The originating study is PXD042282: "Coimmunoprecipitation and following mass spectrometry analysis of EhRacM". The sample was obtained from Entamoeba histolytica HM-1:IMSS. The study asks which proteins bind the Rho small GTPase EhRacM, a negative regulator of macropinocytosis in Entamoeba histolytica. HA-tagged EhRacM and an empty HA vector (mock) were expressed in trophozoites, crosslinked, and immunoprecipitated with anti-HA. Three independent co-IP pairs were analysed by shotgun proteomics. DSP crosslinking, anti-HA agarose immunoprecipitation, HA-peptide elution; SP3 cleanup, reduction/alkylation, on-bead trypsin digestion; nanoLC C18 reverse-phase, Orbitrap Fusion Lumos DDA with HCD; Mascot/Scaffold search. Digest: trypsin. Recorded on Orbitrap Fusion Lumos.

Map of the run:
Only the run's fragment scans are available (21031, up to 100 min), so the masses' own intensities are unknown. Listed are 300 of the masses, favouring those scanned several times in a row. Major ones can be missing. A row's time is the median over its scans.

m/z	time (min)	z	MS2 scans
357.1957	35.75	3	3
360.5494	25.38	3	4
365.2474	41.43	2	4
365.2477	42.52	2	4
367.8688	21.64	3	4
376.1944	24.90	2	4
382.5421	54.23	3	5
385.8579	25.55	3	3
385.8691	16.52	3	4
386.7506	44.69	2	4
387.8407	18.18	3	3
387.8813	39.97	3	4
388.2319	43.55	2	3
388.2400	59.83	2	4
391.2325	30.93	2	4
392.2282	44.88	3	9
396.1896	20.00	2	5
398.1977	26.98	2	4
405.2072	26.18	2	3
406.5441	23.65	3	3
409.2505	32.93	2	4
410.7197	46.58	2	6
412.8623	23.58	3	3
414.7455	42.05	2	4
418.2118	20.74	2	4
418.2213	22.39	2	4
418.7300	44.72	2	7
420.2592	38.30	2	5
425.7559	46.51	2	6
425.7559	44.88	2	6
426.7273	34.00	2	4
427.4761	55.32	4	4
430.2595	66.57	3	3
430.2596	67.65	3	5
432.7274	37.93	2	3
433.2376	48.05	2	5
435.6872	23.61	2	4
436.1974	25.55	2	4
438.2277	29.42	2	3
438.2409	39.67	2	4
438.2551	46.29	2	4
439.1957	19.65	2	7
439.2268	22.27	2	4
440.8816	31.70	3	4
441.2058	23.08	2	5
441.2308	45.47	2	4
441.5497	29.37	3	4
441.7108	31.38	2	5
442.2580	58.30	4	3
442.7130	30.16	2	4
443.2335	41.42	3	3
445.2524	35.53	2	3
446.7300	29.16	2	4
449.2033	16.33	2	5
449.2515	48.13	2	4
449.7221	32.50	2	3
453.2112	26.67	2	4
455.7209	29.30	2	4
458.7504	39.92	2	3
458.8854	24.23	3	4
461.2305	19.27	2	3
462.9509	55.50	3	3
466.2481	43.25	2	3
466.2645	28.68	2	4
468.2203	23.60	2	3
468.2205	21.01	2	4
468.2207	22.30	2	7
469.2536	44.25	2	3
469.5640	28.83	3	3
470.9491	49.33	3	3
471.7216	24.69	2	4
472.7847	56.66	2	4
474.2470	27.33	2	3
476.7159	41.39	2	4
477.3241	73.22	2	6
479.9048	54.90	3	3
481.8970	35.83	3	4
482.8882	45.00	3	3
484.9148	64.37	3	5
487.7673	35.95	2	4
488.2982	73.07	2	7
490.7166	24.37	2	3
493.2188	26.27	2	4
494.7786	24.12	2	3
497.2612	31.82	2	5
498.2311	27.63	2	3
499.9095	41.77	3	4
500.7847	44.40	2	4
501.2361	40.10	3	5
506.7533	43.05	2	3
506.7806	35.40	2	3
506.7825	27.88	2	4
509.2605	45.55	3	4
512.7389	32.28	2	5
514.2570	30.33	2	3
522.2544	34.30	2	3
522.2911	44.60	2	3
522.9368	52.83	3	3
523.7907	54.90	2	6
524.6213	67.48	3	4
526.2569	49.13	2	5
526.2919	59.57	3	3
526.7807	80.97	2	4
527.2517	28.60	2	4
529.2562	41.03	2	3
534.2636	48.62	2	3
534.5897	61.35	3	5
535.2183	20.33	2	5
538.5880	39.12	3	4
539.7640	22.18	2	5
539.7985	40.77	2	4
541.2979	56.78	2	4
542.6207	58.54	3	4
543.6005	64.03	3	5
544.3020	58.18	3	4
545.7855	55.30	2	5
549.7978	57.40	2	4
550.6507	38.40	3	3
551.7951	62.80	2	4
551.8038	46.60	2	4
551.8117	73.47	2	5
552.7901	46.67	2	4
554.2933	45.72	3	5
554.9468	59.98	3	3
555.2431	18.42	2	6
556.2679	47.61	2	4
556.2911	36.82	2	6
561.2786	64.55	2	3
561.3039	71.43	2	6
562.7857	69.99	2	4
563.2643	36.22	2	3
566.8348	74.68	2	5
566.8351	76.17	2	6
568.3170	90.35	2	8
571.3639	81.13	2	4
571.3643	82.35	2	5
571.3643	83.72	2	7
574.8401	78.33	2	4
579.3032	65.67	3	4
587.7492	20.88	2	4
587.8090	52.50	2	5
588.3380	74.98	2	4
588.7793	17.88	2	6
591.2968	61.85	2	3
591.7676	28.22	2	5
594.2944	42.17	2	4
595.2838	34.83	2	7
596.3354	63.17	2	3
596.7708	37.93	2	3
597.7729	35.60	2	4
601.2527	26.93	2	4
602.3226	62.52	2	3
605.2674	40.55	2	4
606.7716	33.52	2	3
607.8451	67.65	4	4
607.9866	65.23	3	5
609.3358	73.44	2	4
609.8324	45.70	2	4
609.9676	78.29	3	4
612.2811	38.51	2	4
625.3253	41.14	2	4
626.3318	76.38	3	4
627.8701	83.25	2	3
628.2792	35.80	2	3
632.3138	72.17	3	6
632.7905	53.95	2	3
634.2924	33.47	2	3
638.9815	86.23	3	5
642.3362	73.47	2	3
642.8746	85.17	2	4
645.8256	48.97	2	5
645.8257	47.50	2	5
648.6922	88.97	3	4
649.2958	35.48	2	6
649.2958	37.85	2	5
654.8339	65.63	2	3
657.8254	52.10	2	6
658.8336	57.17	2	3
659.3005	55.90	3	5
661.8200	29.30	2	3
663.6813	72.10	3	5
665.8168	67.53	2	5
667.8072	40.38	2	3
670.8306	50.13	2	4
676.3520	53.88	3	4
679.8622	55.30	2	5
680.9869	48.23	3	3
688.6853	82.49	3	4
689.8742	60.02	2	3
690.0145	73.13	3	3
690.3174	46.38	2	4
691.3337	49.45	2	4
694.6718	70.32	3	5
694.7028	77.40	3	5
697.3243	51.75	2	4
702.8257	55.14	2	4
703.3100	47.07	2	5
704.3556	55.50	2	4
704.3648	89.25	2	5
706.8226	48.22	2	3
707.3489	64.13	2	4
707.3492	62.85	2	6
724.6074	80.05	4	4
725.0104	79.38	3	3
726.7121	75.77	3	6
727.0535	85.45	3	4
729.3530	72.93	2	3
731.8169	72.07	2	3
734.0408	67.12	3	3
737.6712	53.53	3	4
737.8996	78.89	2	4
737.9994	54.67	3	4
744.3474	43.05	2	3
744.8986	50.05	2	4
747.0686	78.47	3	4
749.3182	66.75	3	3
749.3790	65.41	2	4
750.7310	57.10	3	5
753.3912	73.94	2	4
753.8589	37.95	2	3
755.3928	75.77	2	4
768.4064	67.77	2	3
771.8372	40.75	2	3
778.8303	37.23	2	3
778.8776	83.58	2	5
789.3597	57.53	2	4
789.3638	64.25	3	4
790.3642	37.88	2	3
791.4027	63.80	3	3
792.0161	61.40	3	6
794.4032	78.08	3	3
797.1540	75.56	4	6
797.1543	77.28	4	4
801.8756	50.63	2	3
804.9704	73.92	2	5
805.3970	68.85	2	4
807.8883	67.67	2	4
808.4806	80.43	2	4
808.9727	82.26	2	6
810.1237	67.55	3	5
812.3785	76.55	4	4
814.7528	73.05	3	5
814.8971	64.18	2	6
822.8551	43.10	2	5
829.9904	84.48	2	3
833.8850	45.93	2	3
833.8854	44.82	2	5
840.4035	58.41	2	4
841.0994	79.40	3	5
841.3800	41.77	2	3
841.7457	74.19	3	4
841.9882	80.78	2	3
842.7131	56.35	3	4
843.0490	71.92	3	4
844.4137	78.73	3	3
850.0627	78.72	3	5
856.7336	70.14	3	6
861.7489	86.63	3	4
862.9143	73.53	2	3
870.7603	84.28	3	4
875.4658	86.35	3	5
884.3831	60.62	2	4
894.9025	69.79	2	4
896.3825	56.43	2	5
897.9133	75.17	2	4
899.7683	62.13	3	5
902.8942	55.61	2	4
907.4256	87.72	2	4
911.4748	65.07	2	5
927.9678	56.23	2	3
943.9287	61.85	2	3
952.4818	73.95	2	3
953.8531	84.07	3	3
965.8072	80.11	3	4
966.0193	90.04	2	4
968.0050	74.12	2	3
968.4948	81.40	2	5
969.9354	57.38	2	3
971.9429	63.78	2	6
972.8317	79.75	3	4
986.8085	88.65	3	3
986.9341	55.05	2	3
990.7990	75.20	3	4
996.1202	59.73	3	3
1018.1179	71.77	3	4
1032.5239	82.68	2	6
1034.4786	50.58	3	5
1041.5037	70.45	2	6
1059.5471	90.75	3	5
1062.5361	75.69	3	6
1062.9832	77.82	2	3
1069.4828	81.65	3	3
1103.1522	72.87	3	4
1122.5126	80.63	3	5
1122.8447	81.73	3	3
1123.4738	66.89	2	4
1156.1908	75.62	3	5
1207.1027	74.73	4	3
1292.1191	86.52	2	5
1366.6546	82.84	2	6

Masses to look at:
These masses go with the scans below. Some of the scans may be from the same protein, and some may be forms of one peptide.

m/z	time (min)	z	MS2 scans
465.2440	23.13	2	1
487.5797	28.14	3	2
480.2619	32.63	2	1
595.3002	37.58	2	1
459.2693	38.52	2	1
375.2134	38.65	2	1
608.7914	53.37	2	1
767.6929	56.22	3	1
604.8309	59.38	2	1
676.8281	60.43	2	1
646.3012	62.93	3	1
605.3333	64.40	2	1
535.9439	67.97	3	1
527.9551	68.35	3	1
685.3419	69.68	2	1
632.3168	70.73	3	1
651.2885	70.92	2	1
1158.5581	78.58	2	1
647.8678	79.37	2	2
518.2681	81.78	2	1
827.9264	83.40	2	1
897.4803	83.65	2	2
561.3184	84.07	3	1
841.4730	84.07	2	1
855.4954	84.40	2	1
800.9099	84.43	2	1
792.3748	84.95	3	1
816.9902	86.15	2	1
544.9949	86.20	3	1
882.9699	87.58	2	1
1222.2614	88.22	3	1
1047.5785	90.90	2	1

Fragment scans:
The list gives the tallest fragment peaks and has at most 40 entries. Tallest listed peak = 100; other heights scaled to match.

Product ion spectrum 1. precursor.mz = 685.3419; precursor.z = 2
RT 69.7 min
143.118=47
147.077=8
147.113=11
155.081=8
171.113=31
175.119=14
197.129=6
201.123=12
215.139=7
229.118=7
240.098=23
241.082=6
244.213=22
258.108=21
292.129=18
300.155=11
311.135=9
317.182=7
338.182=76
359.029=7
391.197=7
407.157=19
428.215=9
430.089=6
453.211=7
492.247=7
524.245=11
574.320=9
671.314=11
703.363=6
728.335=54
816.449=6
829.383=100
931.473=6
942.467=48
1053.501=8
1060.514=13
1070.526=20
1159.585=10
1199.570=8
Explained peaks: 829.383 is y7+; 338.182 is y2+; 728.335 is y6+; 942.467 is y8+; 143.118 is a2+; 171.113 is b2+; 240.098 is int(EQ-H2O); 258.108 is int(EQ); 1070.526 is y9+; 175.119 is y1+; 524.245 is y4+; 300.155 is b3+; 671.314 is y5+; 428.215 is b4+; 1053.501 is y9-NH3+; 1199.570 is y10+; 453.211 is y3+; 215.139 is int(LT); 197.129 is int(LT-H2O)
Putative IDs:
1) GLEQLTGFADYR 0.99

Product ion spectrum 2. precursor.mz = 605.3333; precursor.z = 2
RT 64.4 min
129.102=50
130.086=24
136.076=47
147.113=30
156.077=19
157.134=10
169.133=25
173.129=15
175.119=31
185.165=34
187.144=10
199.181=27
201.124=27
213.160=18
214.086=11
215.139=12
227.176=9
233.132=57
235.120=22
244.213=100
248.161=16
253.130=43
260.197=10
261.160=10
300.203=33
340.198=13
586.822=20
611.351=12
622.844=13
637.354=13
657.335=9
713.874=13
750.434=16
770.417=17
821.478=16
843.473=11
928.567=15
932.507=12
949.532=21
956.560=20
Explained peaks: 233.132 is a2+; 129.102 is y1-H2O+; 147.113 is y1+; 130.086 is y1-NH3+; 949.532 is y8+; 248.161 is y2+; 821.478 is y7+; 750.434 is y6+; 637.354 is y5+; 932.507 is y8-NH3+
Putative IDs:
1) M(+15.99)IQAIFLETK 0.99

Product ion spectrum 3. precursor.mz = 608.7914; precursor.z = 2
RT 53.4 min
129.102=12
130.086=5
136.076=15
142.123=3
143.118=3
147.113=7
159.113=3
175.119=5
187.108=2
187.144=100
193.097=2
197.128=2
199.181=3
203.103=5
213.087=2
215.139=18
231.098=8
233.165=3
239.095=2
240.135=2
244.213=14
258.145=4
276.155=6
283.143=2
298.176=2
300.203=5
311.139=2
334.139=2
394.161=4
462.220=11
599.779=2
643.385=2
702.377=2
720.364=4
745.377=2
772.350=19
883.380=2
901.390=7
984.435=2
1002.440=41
Explained peaks: 187.144 is a2+; 1002.440 is y8+; 772.350 is y6+; 215.139 is b2+; 136.076 is immonium Y; 129.102 is y1-H2O+; 462.220 is y4+; 231.098 is int(TE); 147.113 is y1+; 901.390 is y7+; 276.155 is y2+; 203.103 is int(TE-CO); 130.086 is y1-NH3+; 394.161 is int(TEY); 258.145 is y2-H2O+; 984.435 is y8-H2O+; 883.380 is y7-H2O+; 197.128 is b2-H2O+; 213.087 is int(TE-H2O); 298.176 is b3-H2O+; 334.139 is int(FGE); 283.143 is int(YF-CO); 599.779 is p-H2O++; 311.139 is int(YF)
Putative IDs:
1) TITEYFGEEK 0.99

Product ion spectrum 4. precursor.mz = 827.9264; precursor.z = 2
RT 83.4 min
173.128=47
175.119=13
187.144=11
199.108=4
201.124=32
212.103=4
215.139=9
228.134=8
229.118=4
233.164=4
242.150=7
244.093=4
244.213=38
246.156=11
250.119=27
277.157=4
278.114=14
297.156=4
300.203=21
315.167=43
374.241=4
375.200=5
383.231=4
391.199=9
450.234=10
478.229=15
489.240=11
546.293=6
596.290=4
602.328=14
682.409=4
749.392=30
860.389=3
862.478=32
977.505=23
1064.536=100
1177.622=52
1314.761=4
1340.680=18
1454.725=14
Explained peaks: 1064.536 is y9+; 1177.622 is y10+; 173.128 is a2+; 315.167 is b3+; 862.478 is y7+; 201.124 is b2+; 749.392 is y6+; 250.119 is int(NY-CO); 977.505 is y8+; 1340.680 is y11+; 478.229 is b4+; 602.328 is y5+; 1454.725 is y12+; 278.114 is int(NY); 175.119 is y1+; 246.156 is y2+; 489.240 is y4+; 450.234 is a4+; 391.199 is int(LNY); 228.134 is int(LN); 375.200 is y3+; 244.093 is int(NE); 229.118 is int(DL); 277.157 is int(YL); 297.156 is b3-H2O+; 374.241 is int(LFI)
Putative IDs:
1) SLNYLSDLFINEAR 0.99

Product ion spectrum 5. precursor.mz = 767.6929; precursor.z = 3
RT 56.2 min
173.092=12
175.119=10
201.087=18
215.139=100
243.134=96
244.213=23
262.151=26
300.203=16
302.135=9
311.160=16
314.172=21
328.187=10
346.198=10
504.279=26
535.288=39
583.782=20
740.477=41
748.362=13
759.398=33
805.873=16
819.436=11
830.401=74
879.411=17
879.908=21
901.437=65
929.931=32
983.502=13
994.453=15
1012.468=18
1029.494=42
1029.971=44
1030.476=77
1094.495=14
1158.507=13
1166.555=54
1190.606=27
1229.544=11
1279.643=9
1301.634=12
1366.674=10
Explained peaks: 215.139 is a2+; 243.134 is b2+; 1030.476 is y18++ isotope; 830.401 is y7+; 901.437 is y8+; 1166.555 is y10+; 1029.971 is y18++; 1029.494 is y9+; 929.931 is y16++; 262.151 is y2+; 504.279 is y4+; 314.172 is b3+; 879.908 is y15++ isotope; 583.782 is y10++; 201.087 is int(EA); 1012.468 is y9-NH3+; 879.411 is y15++; 805.873 is y14++; 994.453 is y17++; 1094.495 is y19++; 748.362 is y13++; 173.092 is int(EA-CO); 1366.674 is y12+; 175.119 is y1+; 1279.643 is y11+; 302.135 is int(AET)
Putative IDs:
1) IEAETFDESIHQAPNDIESR 0.99

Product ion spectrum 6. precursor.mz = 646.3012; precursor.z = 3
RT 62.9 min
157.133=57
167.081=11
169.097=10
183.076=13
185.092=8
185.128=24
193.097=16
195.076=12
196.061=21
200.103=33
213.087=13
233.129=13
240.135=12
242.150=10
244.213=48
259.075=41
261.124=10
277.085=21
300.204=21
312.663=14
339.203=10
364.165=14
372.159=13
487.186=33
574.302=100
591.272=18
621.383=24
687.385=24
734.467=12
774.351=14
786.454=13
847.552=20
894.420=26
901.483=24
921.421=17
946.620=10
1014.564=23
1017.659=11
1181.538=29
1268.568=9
Explained peaks: 157.133 is a2+; 1181.538 is y10+; 185.128 is b2+; 591.272 is y10++; 921.421 is y8+; 774.351 is y7+; 242.150 is b3+; 1268.568 is y11+
Putative IDs:
1) ALGYYTSPYFGGHNFDK 0.90
Likely interfering peptide: EM(+15.99)LDVIPLGC(+57.02)K, 2+, precursor 645.82. Ions: 277.085 is b2+; 364.165 is y3+; 574.302 is y5+; 687.385 is y6+; 786.454 is y7+; 901.483 is y8+; 1014.564 is y9+

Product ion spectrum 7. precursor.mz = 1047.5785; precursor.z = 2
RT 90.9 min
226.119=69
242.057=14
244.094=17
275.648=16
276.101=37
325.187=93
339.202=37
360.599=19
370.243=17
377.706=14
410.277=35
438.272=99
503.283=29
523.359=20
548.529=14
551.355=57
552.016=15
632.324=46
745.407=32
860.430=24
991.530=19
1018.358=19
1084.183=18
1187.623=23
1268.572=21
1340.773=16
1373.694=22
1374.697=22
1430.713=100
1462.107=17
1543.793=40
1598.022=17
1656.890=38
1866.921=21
Explained peaks: 1430.713 is y12+; 438.272 is b4+; 325.187 is int(PQV); 226.119 is int(PQ); 551.355 is b5+; 632.324 is y5+; 1543.793 is y13+; 1656.890 is y14+; 339.202 is b3+; 410.277 is a4+; 745.407 is y6+; 503.283 is y4+; 860.430 is y7+; 1187.623 is y10+; 1374.697 is y11+ isotope; 1373.694 is y11+; 523.359 is a5+; 370.243 is y3-H2O+; 244.094 is int(DQ)
Putative IDs:
1) IPQVLLGWDVLDIEDQLK 0.99

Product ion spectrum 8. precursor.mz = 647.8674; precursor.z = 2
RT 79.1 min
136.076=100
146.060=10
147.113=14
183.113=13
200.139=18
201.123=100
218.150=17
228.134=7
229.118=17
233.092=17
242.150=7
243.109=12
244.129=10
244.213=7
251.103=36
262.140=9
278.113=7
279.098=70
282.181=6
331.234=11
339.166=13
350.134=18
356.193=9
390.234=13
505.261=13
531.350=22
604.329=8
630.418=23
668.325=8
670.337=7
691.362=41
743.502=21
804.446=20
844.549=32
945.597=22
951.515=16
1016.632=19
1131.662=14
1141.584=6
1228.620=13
Explained peaks: 201.123 is y2-NH3+; 136.076 is immonium Y; 279.098 is b2+; 251.103 is a2+; 844.549 is y8+; 630.418 is y6+; 945.597 is y9+; 531.350 is y5+; 743.502 is y7+; 1016.632 is y10+; 350.134 is b3+; 200.139 is y2-H2O+; 218.150 is y2+; 1131.662 is y11+; 147.113 is y1+; 331.234 is y3+
Putative IDs:
1) YDATTLVSLIAK 0.99

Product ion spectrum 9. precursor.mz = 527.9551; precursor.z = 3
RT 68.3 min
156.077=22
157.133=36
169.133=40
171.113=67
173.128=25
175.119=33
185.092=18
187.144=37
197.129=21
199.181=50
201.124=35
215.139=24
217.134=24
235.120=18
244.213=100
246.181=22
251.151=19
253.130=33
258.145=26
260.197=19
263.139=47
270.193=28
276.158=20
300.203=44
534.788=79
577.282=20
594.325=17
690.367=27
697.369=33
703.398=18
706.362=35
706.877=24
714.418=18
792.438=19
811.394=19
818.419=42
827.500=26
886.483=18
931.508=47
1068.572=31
Explained peaks: 534.788 is y9++; 171.113 is b2+; 931.508 is y8+; 818.419 is y7+; 697.369 is y12-H2O++; 1068.572 is y9+; 258.145 is y2-H2O+; 276.158 is y2+; 703.398 is y6+
Putative IDs:
1) GLETLHIDINSLEK 0.90

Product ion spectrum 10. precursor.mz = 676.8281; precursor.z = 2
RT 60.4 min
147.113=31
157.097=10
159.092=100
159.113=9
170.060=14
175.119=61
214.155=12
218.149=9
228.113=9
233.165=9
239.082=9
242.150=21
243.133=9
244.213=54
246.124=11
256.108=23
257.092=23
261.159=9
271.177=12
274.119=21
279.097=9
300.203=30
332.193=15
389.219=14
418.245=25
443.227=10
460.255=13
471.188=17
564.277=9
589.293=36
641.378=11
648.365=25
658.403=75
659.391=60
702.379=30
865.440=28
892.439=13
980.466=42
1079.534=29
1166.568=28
Explained peaks: 159.092 is immonium W; 980.466 is y8+; 589.293 is y5+; 147.113 is y1+; 702.379 is y6+; 1079.534 is y9+; 865.440 is y7+; 1166.568 is y10+; 256.108 is b2-H2O+; 274.119 is b2+; 332.193 is y3+; 460.255 is y4+; 246.124 is a2+; 443.227 is y4-NH3+; 218.149 is y2+; 243.133 is int(IE); 279.097 is int(DY)
Putative IDs:
1) WSVDYIEQNAK 0.99

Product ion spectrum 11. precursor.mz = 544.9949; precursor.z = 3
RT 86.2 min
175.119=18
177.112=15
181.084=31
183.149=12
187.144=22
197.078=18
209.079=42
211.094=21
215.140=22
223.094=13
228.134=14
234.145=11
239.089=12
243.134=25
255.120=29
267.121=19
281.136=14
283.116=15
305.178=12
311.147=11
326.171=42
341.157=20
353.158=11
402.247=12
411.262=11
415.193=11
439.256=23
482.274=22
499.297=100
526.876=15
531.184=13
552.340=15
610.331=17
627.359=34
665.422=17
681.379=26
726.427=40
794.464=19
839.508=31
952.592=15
Explained peaks: 499.297 is y4+; 326.171 is int(PLD); 726.427 is y6+; 627.359 is y5+; 839.508 is y7+; 681.379 is b6+; 243.134 is b2+; 439.256 is int(PLDL); 215.140 is a2+; 482.274 is y4-NH3+; 794.464 is b7+; 175.119 is y1+; 610.331 is y5-NH3+; 665.422 is int(PLDLLL); 552.340 is int(PLDLL); 952.592 is y8+; 228.134 is int(VQ); 402.247 is y3+
Putative IDs:
1) IEPLDLLLVQPVQR 0.99

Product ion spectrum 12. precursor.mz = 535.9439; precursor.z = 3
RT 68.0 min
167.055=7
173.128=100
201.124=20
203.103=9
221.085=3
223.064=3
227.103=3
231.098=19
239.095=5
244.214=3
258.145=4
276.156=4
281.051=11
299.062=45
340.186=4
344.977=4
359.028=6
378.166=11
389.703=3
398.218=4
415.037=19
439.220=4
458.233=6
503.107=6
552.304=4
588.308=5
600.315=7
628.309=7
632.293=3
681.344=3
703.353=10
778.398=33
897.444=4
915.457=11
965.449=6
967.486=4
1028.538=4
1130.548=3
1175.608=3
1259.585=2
Explained peaks: 173.128 is a2+; 778.398 is y6+; 201.124 is b2+; 231.098 is int(TE); 378.166 is int(TEF); 915.457 is y7+; 703.353 is y11++; 203.103 is int(TE-CO); 458.233 is y7++; 588.308 is y9++; 398.218 is int(FLH); 1028.538 is y8+; 340.186 is int(PEL); 439.220 is y3+; 897.444 is y7-H2O+; 258.145 is y2-H2O+; 552.304 is y4+; 276.156 is y2+; 1175.608 is y9+; 632.293 is int(PELYE); 681.344 is y5+; 389.703 is y6++; 227.103 is int(PE)
Putative IDs:
1) SITEFLHPELYEK 0.99

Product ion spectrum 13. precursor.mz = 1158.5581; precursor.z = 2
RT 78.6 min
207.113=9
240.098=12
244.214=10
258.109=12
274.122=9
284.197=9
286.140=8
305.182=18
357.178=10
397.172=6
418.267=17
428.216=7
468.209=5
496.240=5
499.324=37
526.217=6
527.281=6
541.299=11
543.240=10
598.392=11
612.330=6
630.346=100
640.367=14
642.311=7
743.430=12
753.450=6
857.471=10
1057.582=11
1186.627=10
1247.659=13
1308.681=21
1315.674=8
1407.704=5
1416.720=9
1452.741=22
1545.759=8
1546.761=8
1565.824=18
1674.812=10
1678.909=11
Explained peaks: 630.346 is y6+; 305.182 is y3+; 418.267 is y4+; 258.109 is int(EQ); 240.098 is int(EQ-H2O); 743.430 is y7+; 1057.582 is y10+; 1674.812 is y15+; 357.178 is int(VEQ); 857.471 is y8+; 543.240 is b5+; 1186.627 is y11+; 1416.720 is y13+; 286.140 is b3+; 1546.761 is y14+ isotope; 1545.759 is y14+; 1315.674 is y12+; 642.311 is b6+; 397.172 is b4-NH3+; 612.330 is y6-H2O+; 526.217 is b5-NH3+
Putative IDs:
1) GVEQEVEETEESLNIPDIGTK 0.99

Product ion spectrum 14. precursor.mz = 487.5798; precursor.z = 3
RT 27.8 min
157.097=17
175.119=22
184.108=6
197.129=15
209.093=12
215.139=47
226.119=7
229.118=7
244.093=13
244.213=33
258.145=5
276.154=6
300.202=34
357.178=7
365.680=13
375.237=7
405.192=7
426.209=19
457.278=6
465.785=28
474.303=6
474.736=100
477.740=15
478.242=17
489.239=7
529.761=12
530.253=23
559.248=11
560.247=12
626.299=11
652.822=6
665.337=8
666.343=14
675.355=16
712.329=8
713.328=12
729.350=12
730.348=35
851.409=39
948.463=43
Explained peaks: 474.736 is y8++; 948.463 is y8+; 851.409 is y7+; 530.253 is y9-NH3++; 175.119 is y1+; 426.209 is y7++; 157.097 is b2+; 478.242 is b9-H2O++ isotope; 477.740 is b9-H2O++; 244.093 is int(DQ); 529.761 is y9-H2O++; 626.299 is y5+; 489.239 is y4+; 357.178 is int(IDQ); 229.118 is int(ID); 226.119 is int(QP); 652.822 is y11++
Putative IDs:
1) GVIDQPPQHQGER 0.99

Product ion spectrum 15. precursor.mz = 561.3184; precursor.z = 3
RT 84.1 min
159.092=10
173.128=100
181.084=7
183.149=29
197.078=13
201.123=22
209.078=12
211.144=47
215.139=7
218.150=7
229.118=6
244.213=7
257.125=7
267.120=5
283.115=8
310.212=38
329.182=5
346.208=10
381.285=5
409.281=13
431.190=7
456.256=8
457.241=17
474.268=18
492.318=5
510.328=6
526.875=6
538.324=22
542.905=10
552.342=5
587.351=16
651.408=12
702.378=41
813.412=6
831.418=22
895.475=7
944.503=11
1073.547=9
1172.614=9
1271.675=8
Explained peaks: 173.128 is a2+; 211.144 is int(IP); 702.378 is y6+; 310.212 is int(PLV); 183.149 is int(IP-CO); 201.123 is b2+; 538.324 is int(PLVVE); 831.418 is y7+; 474.268 is y4+; 457.241 is y4-NH3+; 587.351 is y5+; 409.281 is int(PLVV); 651.408 is int(PLVVEL); 944.503 is y8+; 346.208 is y3+; 1073.547 is y9+; 1172.614 is y10+; 1271.675 is y11+; 456.256 is y4-H2O+; 257.125 is int(QQ); 218.150 is y2+; 813.412 is y7-H2O+; 510.328 is b5+; 229.118 is int(VE); 329.182 is y3-NH3+; 492.318 is b5-H2O+
Putative IDs:
1) SIPLVVELEDIQQAK 0.99

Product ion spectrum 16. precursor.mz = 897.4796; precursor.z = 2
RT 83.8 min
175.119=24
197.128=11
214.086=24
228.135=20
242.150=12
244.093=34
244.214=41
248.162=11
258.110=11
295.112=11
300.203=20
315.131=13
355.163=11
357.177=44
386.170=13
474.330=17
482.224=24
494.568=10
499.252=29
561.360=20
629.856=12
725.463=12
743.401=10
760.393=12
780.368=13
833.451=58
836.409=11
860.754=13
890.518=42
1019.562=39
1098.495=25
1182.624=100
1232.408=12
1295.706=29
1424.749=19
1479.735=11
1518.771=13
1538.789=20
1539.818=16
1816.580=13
Explained peaks: 1182.624 is y10+; 357.177 is int(INE); 890.518 is y8+; 1019.562 is y9+; 499.252 is b5+; 1295.706 is y11+; 482.224 is b5-NH3+; 561.360 is y5+; 1538.789 is y13+; 1424.749 is y12+; 474.330 is y4+; 248.162 is y2+
Putative IDs:
1) AAINELYETEVSLLTK 0.99

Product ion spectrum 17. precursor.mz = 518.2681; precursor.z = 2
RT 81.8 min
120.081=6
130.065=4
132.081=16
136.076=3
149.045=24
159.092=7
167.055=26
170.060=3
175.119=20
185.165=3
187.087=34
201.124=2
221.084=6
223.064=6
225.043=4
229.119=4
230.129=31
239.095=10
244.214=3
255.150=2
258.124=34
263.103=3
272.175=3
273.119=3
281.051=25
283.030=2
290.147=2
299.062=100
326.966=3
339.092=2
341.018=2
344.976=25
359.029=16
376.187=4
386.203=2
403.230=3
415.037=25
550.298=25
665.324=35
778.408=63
Explained peaks: 778.408 is y6+; 665.324 is y5+; 258.124 is b2+; 230.129 is a2+; 550.298 is y4+; 175.119 is y1+; 159.092 is immonium W; 120.081 is immonium F; 376.187 is int(LDF); 273.119 is y2-NH3+; 403.230 is y3+; 290.147 is y2+; 386.203 is y3-NH3+
Putative IDs:
1) AWLDFLDR 0.99

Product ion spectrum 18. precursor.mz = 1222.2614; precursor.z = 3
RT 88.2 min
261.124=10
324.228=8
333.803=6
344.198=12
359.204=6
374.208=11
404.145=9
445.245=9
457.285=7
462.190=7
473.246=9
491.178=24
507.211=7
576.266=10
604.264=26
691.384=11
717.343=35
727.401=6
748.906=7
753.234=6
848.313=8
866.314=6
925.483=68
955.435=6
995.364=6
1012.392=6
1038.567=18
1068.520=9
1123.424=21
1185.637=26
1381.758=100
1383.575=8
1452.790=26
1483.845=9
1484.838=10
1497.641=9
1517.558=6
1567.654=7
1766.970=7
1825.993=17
Explained peaks: 1381.758 is y12+; 925.483 is y8+; 717.343 is b6+; 604.264 is b5+; 1452.790 is y13+; 1185.637 is y10+; 491.178 is b4+; 1038.567 is y9+; 1825.993 is y16+; 344.198 is int(PVF); 374.208 is int(PYL); 691.384 is y12++; 576.266 is a5+; 261.124 is int(PY); 473.246 is y4+; 445.245 is int(PYLA); 324.228 is int(PII); 359.204 is y3+; 753.234 is int(PM(+15.99)YDDD)
Putative IDs:
1) DYDPIIPM(+15.99)YDDDLEQPYLAPVFIPNQINPSR 0.90

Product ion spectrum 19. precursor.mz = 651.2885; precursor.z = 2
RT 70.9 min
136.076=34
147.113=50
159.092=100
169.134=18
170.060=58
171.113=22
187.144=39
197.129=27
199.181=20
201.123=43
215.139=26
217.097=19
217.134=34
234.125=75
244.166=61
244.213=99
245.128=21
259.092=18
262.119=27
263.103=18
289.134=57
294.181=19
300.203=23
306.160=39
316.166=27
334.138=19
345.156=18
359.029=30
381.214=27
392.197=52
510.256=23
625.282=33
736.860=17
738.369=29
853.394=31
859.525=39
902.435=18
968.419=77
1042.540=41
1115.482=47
Explained peaks: 159.092 is immonium W; 968.419 is y8+; 147.113 is y1+; 1115.482 is y9+; 306.160 is a2+; 625.282 is y5+; 853.394 is y7+; 738.369 is y6+; 381.214 is y3+; 510.256 is y4+; 294.181 is y2+
Putative IDs:
1) WFDDIDESFK 0.99

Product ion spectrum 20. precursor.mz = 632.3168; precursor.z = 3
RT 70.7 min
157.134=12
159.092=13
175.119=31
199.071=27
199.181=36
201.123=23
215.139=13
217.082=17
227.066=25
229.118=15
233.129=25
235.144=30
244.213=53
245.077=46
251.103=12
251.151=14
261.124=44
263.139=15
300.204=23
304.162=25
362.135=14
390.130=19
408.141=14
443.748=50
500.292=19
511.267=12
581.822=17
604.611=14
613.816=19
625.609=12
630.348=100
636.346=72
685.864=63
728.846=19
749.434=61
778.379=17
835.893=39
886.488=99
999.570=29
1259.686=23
Explained peaks: 630.348 is y10++; 886.488 is y7+; 636.346 is y5+; 685.864 is y11-H2O++; 749.434 is y6+; 443.748 is y7++; 245.077 is b2+; 261.124 is int(PY); 175.119 is y1+; 235.144 is int(YV-CO); 999.570 is y8+; 233.129 is int(PY-CO); 227.066 is b2-H2O+; 201.123 is int(VE-CO); 1259.686 is y10+; 500.292 is y8++; 390.130 is b3-H2O+; 217.082 is a2+; 581.822 is y9++; 229.118 is int(VE); 263.139 is int(YV); 408.141 is b3+; 251.151 is int(IH); 511.267 is int(PYIH)
Putative IDs:
1) EDYVEPYIHLGQLYR 0.99

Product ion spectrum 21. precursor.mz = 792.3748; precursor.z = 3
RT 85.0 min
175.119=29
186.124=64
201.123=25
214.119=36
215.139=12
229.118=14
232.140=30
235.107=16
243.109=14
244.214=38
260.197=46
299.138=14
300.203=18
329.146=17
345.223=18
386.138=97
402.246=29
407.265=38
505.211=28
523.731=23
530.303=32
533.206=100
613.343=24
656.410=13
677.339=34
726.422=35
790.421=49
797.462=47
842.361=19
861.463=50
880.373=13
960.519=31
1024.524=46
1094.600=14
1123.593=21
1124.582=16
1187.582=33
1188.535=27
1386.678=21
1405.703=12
Explained peaks: 186.124 is a2+; 861.463 is y8+; 790.421 is y7+; 797.462 is y8-CH4SO+; 1024.524 is y9+; 214.119 is b2+; 726.422 is y7-CH4SO+; 677.339 is y6+; 1187.582 is y10+; 530.303 is y5+; 960.519 is y9-CH4SO+; 232.140 is y2+; 175.119 is y1+; 402.246 is y4+; 1188.535 is b13+; 613.343 is y6-CH4SO+; 1386.678 is y13+; 1123.593 is y10-CH4SO+; 842.361 is b9+; 345.223 is y3+; 329.146 is b3+; 235.107 is int(AY)
Putative IDs:
1) NVDAQEGGAFGAAYYALM(+15.99)QGLGR 0.99

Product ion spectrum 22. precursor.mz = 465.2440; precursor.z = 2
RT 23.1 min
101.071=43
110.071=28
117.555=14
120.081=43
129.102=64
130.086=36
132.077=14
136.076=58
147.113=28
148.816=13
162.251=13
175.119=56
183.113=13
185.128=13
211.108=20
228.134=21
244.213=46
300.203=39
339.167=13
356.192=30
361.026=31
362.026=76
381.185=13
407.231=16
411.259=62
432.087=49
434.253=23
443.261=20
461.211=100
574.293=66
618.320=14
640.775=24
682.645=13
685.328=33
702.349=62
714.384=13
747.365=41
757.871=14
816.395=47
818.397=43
Explained peaks: 461.211 is y4+; 574.293 is y5+; 702.349 is y6+; 175.119 is y1+; 816.395 is y7+; 101.071 is immonium Q; 685.328 is y6-NH3+; 356.192 is b3+; 228.134 is b2+; 211.108 is b2-NH3+; 339.167 is b3-NH3+
Putative IDs:
1) INQIGNDR 0.99

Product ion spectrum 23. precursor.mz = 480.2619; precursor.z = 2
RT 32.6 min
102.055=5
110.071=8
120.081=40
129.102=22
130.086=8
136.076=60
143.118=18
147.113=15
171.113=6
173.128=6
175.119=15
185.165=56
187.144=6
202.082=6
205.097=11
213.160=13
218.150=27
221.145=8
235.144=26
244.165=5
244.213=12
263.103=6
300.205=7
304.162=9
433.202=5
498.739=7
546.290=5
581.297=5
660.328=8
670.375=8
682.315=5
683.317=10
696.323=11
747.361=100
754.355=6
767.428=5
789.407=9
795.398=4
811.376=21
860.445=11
Explained peaks: 747.361 is y6+; 185.165 is a2+; 175.119 is y1+; 213.160 is b2+; 860.445 is y7+; 304.162 is y2+; 660.328 is y5+; 546.290 is y4+; 433.202 is y3+; 102.055 is immonium E
Putative IDs:
1) VISNIEER 0.99

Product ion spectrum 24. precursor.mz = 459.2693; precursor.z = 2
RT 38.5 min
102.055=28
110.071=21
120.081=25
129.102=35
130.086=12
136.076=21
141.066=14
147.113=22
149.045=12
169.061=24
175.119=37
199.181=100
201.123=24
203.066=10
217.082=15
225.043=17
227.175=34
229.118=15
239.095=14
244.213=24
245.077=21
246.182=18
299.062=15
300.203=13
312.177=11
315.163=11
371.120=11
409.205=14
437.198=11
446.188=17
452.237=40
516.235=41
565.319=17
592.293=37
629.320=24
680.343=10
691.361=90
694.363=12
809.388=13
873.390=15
Explained peaks: 199.181 is a2+; 691.361 is y7+; 592.293 is y6+; 129.102 is y1-H2O+; 227.175 is b2+; 147.113 is y1+; 246.182 is y2+; 130.086 is y1-NH3+
Putative IDs:
1) LIVGSSDVK 0.99

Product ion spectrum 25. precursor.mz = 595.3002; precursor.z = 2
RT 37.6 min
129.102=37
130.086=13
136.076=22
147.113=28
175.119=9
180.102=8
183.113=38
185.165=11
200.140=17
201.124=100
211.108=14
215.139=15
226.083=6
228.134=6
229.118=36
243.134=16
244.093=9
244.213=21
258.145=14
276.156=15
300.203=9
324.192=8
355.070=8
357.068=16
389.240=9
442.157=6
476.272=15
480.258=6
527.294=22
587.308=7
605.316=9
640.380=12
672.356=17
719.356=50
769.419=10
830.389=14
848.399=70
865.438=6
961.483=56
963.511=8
Explained peaks: 201.124 is a2+; 848.399 is y7+; 961.483 is y8+; 719.356 is y6+; 129.102 is y1-H2O+; 229.118 is b2+; 147.113 is y1+; 243.134 is int(IE); 476.272 is y4+; 276.156 is y2+; 215.139 is int(IE-CO); 830.389 is y7-H2O+; 211.108 is b2-H2O+; 258.145 is y2-H2O+; 130.086 is y1-NH3+; 244.093 is int(EN); 605.316 is y5+; 389.240 is y3+; 324.192 is b3-H2O+; 587.308 is y5-H2O+; 226.083 is int(EN-H2O)
Putative IDs:
1) EVIENESLEK 0.99

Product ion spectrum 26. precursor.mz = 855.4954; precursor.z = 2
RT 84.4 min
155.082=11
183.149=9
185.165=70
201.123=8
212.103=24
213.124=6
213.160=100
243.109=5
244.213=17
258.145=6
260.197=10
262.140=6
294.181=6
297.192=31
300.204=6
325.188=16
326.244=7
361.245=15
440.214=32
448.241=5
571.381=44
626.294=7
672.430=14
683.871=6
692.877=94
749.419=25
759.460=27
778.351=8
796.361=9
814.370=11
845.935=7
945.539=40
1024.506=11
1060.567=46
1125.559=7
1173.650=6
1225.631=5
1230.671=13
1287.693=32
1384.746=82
Explained peaks: 213.160 is b2+; 692.877 is y13++; 1384.746 is y13+; 185.165 is a2+; 1060.567 is y9+; 571.381 is y5+; 945.539 is y8+; 1287.693 is y12+; 440.214 is int(PGGID); 759.460 is y7+; 749.419 is y14++; 212.103 is int(PGG); 325.188 is int(LPGG); 361.245 is y3+; 672.430 is y6+; 1230.671 is y11+; 155.082 is int(PG); 260.197 is y2+; 626.294 is int(PGGIDW); 326.244 is b3+; 1173.650 is y10+; 683.871 is y13-H2O++
Putative IDs:
1) VILPGGIDWSTPITLK 0.99

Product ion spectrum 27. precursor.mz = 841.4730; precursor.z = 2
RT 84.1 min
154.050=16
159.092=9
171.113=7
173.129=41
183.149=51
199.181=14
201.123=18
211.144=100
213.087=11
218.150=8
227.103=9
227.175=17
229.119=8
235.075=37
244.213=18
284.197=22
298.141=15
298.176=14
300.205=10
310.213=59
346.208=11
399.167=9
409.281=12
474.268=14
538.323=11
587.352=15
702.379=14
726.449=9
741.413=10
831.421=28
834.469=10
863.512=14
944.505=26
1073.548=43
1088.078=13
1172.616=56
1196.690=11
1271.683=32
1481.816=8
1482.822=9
The same neutral mass as scan 15, at another charge and at about the same time. Shared peaks include that scan's y4+, y5+, y6+, y7+, y8+, y9+, y10+ and y11+.
Explained peaks: 211.144 is int(IP); 310.213 is int(PLV); 1172.616 is y10+; 183.149 is int(IP-CO); 1073.548 is y9+; 173.129 is a2+; 1271.683 is y11+; 831.421 is y7+; 944.505 is y8+; 201.123 is b2+; 587.352 is y5+; 298.176 is b3+; 702.379 is y6+; 474.268 is y4+; 409.281 is int(PLVV); 538.323 is int(PLVVE); 346.208 is y3+; 741.413 is y13++; 1482.822 is y13+ isotope; 218.150 is y2+; 1481.816 is y13+; 229.119 is int(VE)
Putative IDs:
1) SIPLVVELEDIQQAK 0.99

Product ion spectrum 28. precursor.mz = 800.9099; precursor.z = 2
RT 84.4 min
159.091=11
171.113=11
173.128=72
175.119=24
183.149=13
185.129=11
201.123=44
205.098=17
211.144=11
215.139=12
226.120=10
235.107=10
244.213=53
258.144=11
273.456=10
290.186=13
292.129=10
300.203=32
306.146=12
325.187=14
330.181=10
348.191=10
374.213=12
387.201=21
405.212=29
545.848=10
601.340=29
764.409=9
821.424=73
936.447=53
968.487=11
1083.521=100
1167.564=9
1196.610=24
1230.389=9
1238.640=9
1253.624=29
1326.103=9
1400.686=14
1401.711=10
Explained peaks: 1083.521 is y11+; 821.424 is y9+; 173.128 is a2+; 936.447 is y10+; 201.123 is b2+; 405.212 is b4+; 1253.624 is y13+; 601.340 is y7+; 175.119 is y1+; 1196.610 is y12+; 387.201 is b4-H2O+; 205.098 is int(FG); 1400.686 is y14+; 374.213 is y4+; 171.113 is int(GI); 330.181 is b3-H2O+; 348.191 is b3+; 764.409 is y8+
Putative IDs:
1) SIFGIFDGYGGIGAAR 0.99

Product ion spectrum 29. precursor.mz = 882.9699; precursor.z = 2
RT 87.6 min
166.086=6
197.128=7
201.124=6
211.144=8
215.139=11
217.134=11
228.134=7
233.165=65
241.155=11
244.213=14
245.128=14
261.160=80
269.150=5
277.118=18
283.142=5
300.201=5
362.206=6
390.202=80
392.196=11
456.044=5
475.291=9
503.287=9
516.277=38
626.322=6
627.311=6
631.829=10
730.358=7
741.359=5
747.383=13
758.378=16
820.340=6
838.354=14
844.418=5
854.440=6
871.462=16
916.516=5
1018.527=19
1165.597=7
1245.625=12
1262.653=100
Explained peaks: 1262.653 is y11+; 261.160 is b2+; 390.202 is b3+; 233.165 is a2+; 516.277 is y5+; 1018.527 is y9+; 277.118 is int(FE); 871.462 is y8+; 758.378 is y7+; 245.128 is int(PF); 747.383 is int(PFFLNQ); 1245.625 is y11-NH3+; 392.196 is int(PFF); 217.134 is int(PF-CO); 631.829 is y11++; 475.291 is a4+; 503.287 is b4+; 211.144 is int(IP); 228.134 is int(LN); 1165.597 is y10+; 854.440 is y8-NH3+; 626.322 is y6-H2O+; 627.311 is y6-NH3+; 362.206 is a3+; 741.359 is y7-NH3+
Putative IDs:
1) LFEIPFFLNQPSANK 0.95

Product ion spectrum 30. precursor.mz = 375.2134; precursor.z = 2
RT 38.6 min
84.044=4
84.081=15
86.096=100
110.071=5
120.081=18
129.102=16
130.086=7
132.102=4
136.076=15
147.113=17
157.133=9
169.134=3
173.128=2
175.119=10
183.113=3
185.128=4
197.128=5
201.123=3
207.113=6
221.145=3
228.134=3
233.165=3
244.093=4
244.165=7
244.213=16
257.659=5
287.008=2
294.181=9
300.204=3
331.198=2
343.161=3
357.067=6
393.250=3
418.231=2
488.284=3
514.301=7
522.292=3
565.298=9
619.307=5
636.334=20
Explained peaks: 86.096 is immonium L/I; 636.334 is y6+; 120.081 is immonium F; 147.113 is y1+; 129.102 is y1-H2O+; 84.081 is immonium K-NH3; 157.133 is a2+; 565.298 is y5+; 130.086 is y1-NH3+; 244.165 is y2+; 619.307 is y6-NH3+; 185.128 is b2+; 418.231 is y4+; 331.198 is y3+
Putative IDs:
1) LAFSSPK 0.99

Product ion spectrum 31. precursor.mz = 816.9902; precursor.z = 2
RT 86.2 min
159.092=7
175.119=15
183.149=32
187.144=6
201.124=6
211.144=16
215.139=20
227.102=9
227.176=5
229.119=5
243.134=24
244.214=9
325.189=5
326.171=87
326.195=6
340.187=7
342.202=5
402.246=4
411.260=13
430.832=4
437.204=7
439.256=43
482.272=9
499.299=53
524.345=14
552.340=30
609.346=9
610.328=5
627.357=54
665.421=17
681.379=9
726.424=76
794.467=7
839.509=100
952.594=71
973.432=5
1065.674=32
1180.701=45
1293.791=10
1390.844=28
The same neutral mass as scan 11, in a different charge state and at about the same time. Recurring here: scan 11's b7+, y1+, y3+, y4+, y5+, y6+, y7+ and y8+.
Explained peaks: 839.509 is y7+; 326.171 is int(PLD); 726.424 is y6+; 952.594 is y8+; 627.357 is y5+; 499.299 is y4+; 1180.701 is y10+; 439.256 is int(PLDL); 183.149 is int(PL-CO); 1065.674 is y9+; 552.340 is int(PLDLL); 1390.844 is y12+; 243.134 is b2+; 215.139 is a2+; 665.421 is int(PLDLLL); 211.144 is int(PL); 175.119 is y1+; 1293.791 is y11+; 681.379 is b6+; 482.272 is y4-NH3+; 227.102 is int(EP); 340.187 is b3+; 794.467 is b7+; 201.124 is int(LD-CO); 610.328 is y5-NH3+; 227.176 is int(LL); 229.119 is int(LD); 342.202 is int(LDL); 325.189 is int(VQP); 402.246 is y3+
Putative IDs:
1) IEPLDLLLVQPVQR 0.99

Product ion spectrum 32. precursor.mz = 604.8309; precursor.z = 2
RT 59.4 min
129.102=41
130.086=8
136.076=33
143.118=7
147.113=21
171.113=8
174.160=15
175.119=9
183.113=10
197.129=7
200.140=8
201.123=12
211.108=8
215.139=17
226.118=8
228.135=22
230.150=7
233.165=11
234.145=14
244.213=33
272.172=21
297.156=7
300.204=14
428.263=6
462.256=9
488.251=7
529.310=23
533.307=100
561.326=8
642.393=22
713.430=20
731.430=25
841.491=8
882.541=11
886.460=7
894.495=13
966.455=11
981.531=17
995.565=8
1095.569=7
Explained peaks: 129.102 is y1-H2O+; 136.076 is immonium Y; 731.430 is y7+; 228.135 is b2+; 147.113 is y1+; 981.531 is y9+; 234.145 is y2+; 894.495 is y8+; 462.256 is y4+; 130.086 is y1-NH3+; 561.326 is y5+; 211.108 is b2-NH3+; 200.140 is a2+; 1095.569 is y10+; 297.156 is b3-H2O+
Putative IDs:
1) LNSYGLVDISK 0.99

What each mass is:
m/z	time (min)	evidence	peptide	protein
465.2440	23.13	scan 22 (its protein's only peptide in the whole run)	INQIGNDR	Ribosome quality control complex subunit 2 (C4M7C7) (rests on one peptide)
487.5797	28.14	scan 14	GVIDQPPQHQGER	WD domain containing protein (C4M1D0)
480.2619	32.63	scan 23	VISNIEER	Queuosine 5'-phosphate N-glycosylase/hydrolase (C4LXA2)
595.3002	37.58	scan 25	EVIENESLEK	Heat shock protein 70, putative (C4LT65)
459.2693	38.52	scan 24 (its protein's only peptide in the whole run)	LIVGSSDVK	Small-subunit processome Utp12 domain-containing protein (C4M2K2) (rests on one peptide)
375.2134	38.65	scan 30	LAFSSPK	Heat shock protein 70, putative (C4LT65)
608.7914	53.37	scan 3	TITEYFGEEK	Heat shock protein 70, putative (C4LT65)
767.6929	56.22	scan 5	IEAETFDESIHQAPNDIESR	Queuosine 5'-phosphate N-glycosylase/hydrolase (C4LXA2)
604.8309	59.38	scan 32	LNSYGLVDISK	Heat shock protein 70, putative (C4LT65)
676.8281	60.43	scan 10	WSVDYIEQNAK	Queuosine 5'-phosphate N-glycosylase/hydrolase (C4LXA2)
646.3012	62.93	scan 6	ALGYYTSPYFGGHNFDK	Heat shock protein 70, putative (C4LT65)
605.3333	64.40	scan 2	M(+15.99)IQAIFLETK	Queuosine 5'-phosphate N-glycosylase/hydrolase (C4LXA2)
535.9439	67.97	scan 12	SITEFLHPELYEK	Heat shock protein 70, putative (C4LT65)
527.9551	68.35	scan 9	GLETLHIDINSLEK	Leucine-rich repeat containing protein (B1N484)
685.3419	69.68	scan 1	GLEQLTGFADYR	Queuosine 5'-phosphate N-glycosylase/hydrolase (C4LXA2)
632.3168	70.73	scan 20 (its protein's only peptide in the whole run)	EDYVEPYIHLGQLYR	TPR repeat protein (C4M1M2) (rests on one peptide)
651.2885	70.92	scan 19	WFDDIDESFK	Heat shock protein 70, putative (C4LT65)
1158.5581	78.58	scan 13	GVEQEVEETEESLNIPDIGTK	Protein phosphatase, putative (C4LVC9)
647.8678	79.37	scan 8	YDATTLVSLIAK	Queuosine 5'-phosphate N-glycosylase/hydrolase (C4LXA2)
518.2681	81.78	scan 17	AWLDFLDR	Rho guanine nucleotide exchange factor, putative (C4M5B3)
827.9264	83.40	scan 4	SLNYLSDLFINEAR	Leucine-rich repeat containing protein (B1N484)
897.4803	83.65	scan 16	AAINELYETEVSLLTK	Rho guanine nucleotide exchange factor, putative (C4M5B3)
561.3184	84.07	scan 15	SIPLVVELEDIQQAK	Rho guanine nucleotide exchange factor, putative (C4M5B3)
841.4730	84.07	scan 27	SIPLVVELEDIQQAK	Rho guanine nucleotide exchange factor, putative (C4M5B3)
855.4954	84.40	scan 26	VILPGGIDWSTPITLK	Heat shock protein 70, putative (C4LT65)
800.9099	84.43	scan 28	SIFGIFDGYGGIGAAR	Protein phosphatase, putative (C4LVC9)
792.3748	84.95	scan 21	NVDAQEGGAFGAAYYALM(+15.99)QGLGR	Heat shock protein 70, putative (C4LT65)
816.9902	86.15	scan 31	IEPLDLLLVQPVQR	Rho guanine nucleotide exchange factor, putative (C4M5B3)
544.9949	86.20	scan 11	IEPLDLLLVQPVQR	Rho guanine nucleotide exchange factor, putative (C4M5B3)
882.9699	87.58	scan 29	LFEIPFFLNQPSANK	Leucine-rich repeat containing protein (B1N484)
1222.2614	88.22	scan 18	DYDPIIPM(+15.99)YDDDLEQPYLAPVFIPNQINPSR	WD domain containing protein (C4M1D0)
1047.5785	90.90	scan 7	IPQVLLGWDVLDIEDQLK	Queuosine 5'-phosphate N-glycosylase/hydrolase (C4LXA2)

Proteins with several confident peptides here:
- Scans 1, 2, 5, 7, 8, 10 and 23: 7 peptides of Queuosine 5'-phosphate N-glycosylase/hydrolase (EHI_098190, C4LXA2). These scans cover residues 7-17, 37-56, 119-126, 154-165, 203-232 and 261-270 of its 305 residues.
- Scans 3, 6, 12, 19, 21, 25, 26, 30 and 32: 9 peptides of Heat shock protein 70, putative (EHI_148990, C4LT65). These scans cover residues 75-81, 243-259, 307-322, 371-380, 384-406, 502-512, 649-658, 677-686 and 725-737 of its 769 residues.
- Scans 4, 9 and 29: 3 peptides of Leucine-rich repeat containing protein (EHI_058070, B1N484). These scans cover residues 62-75, 86-100 and 288-301 of its 350 residues.
- Scans 11, 15, 16, 17, 27 and 31: 4 peptides of Rho guanine nucleotide exchange factor, putative (EHI_081280, C4M5B3). These scans cover residues 431-446, 554-567, 697-711 and 733-740 of its 744 residues.
- Scans 13 and 28: 2 peptides of Protein phosphatase, putative (EHI_197120, C4LVC9). These scans cover residues 233-253 and 394-409 of its 617 residues.
- Scans 14 and 18: 2 peptides of WD domain containing protein (EHI_170080, C4M1D0). These scans cover residues 41-53 and 423-453 of its 460 residues.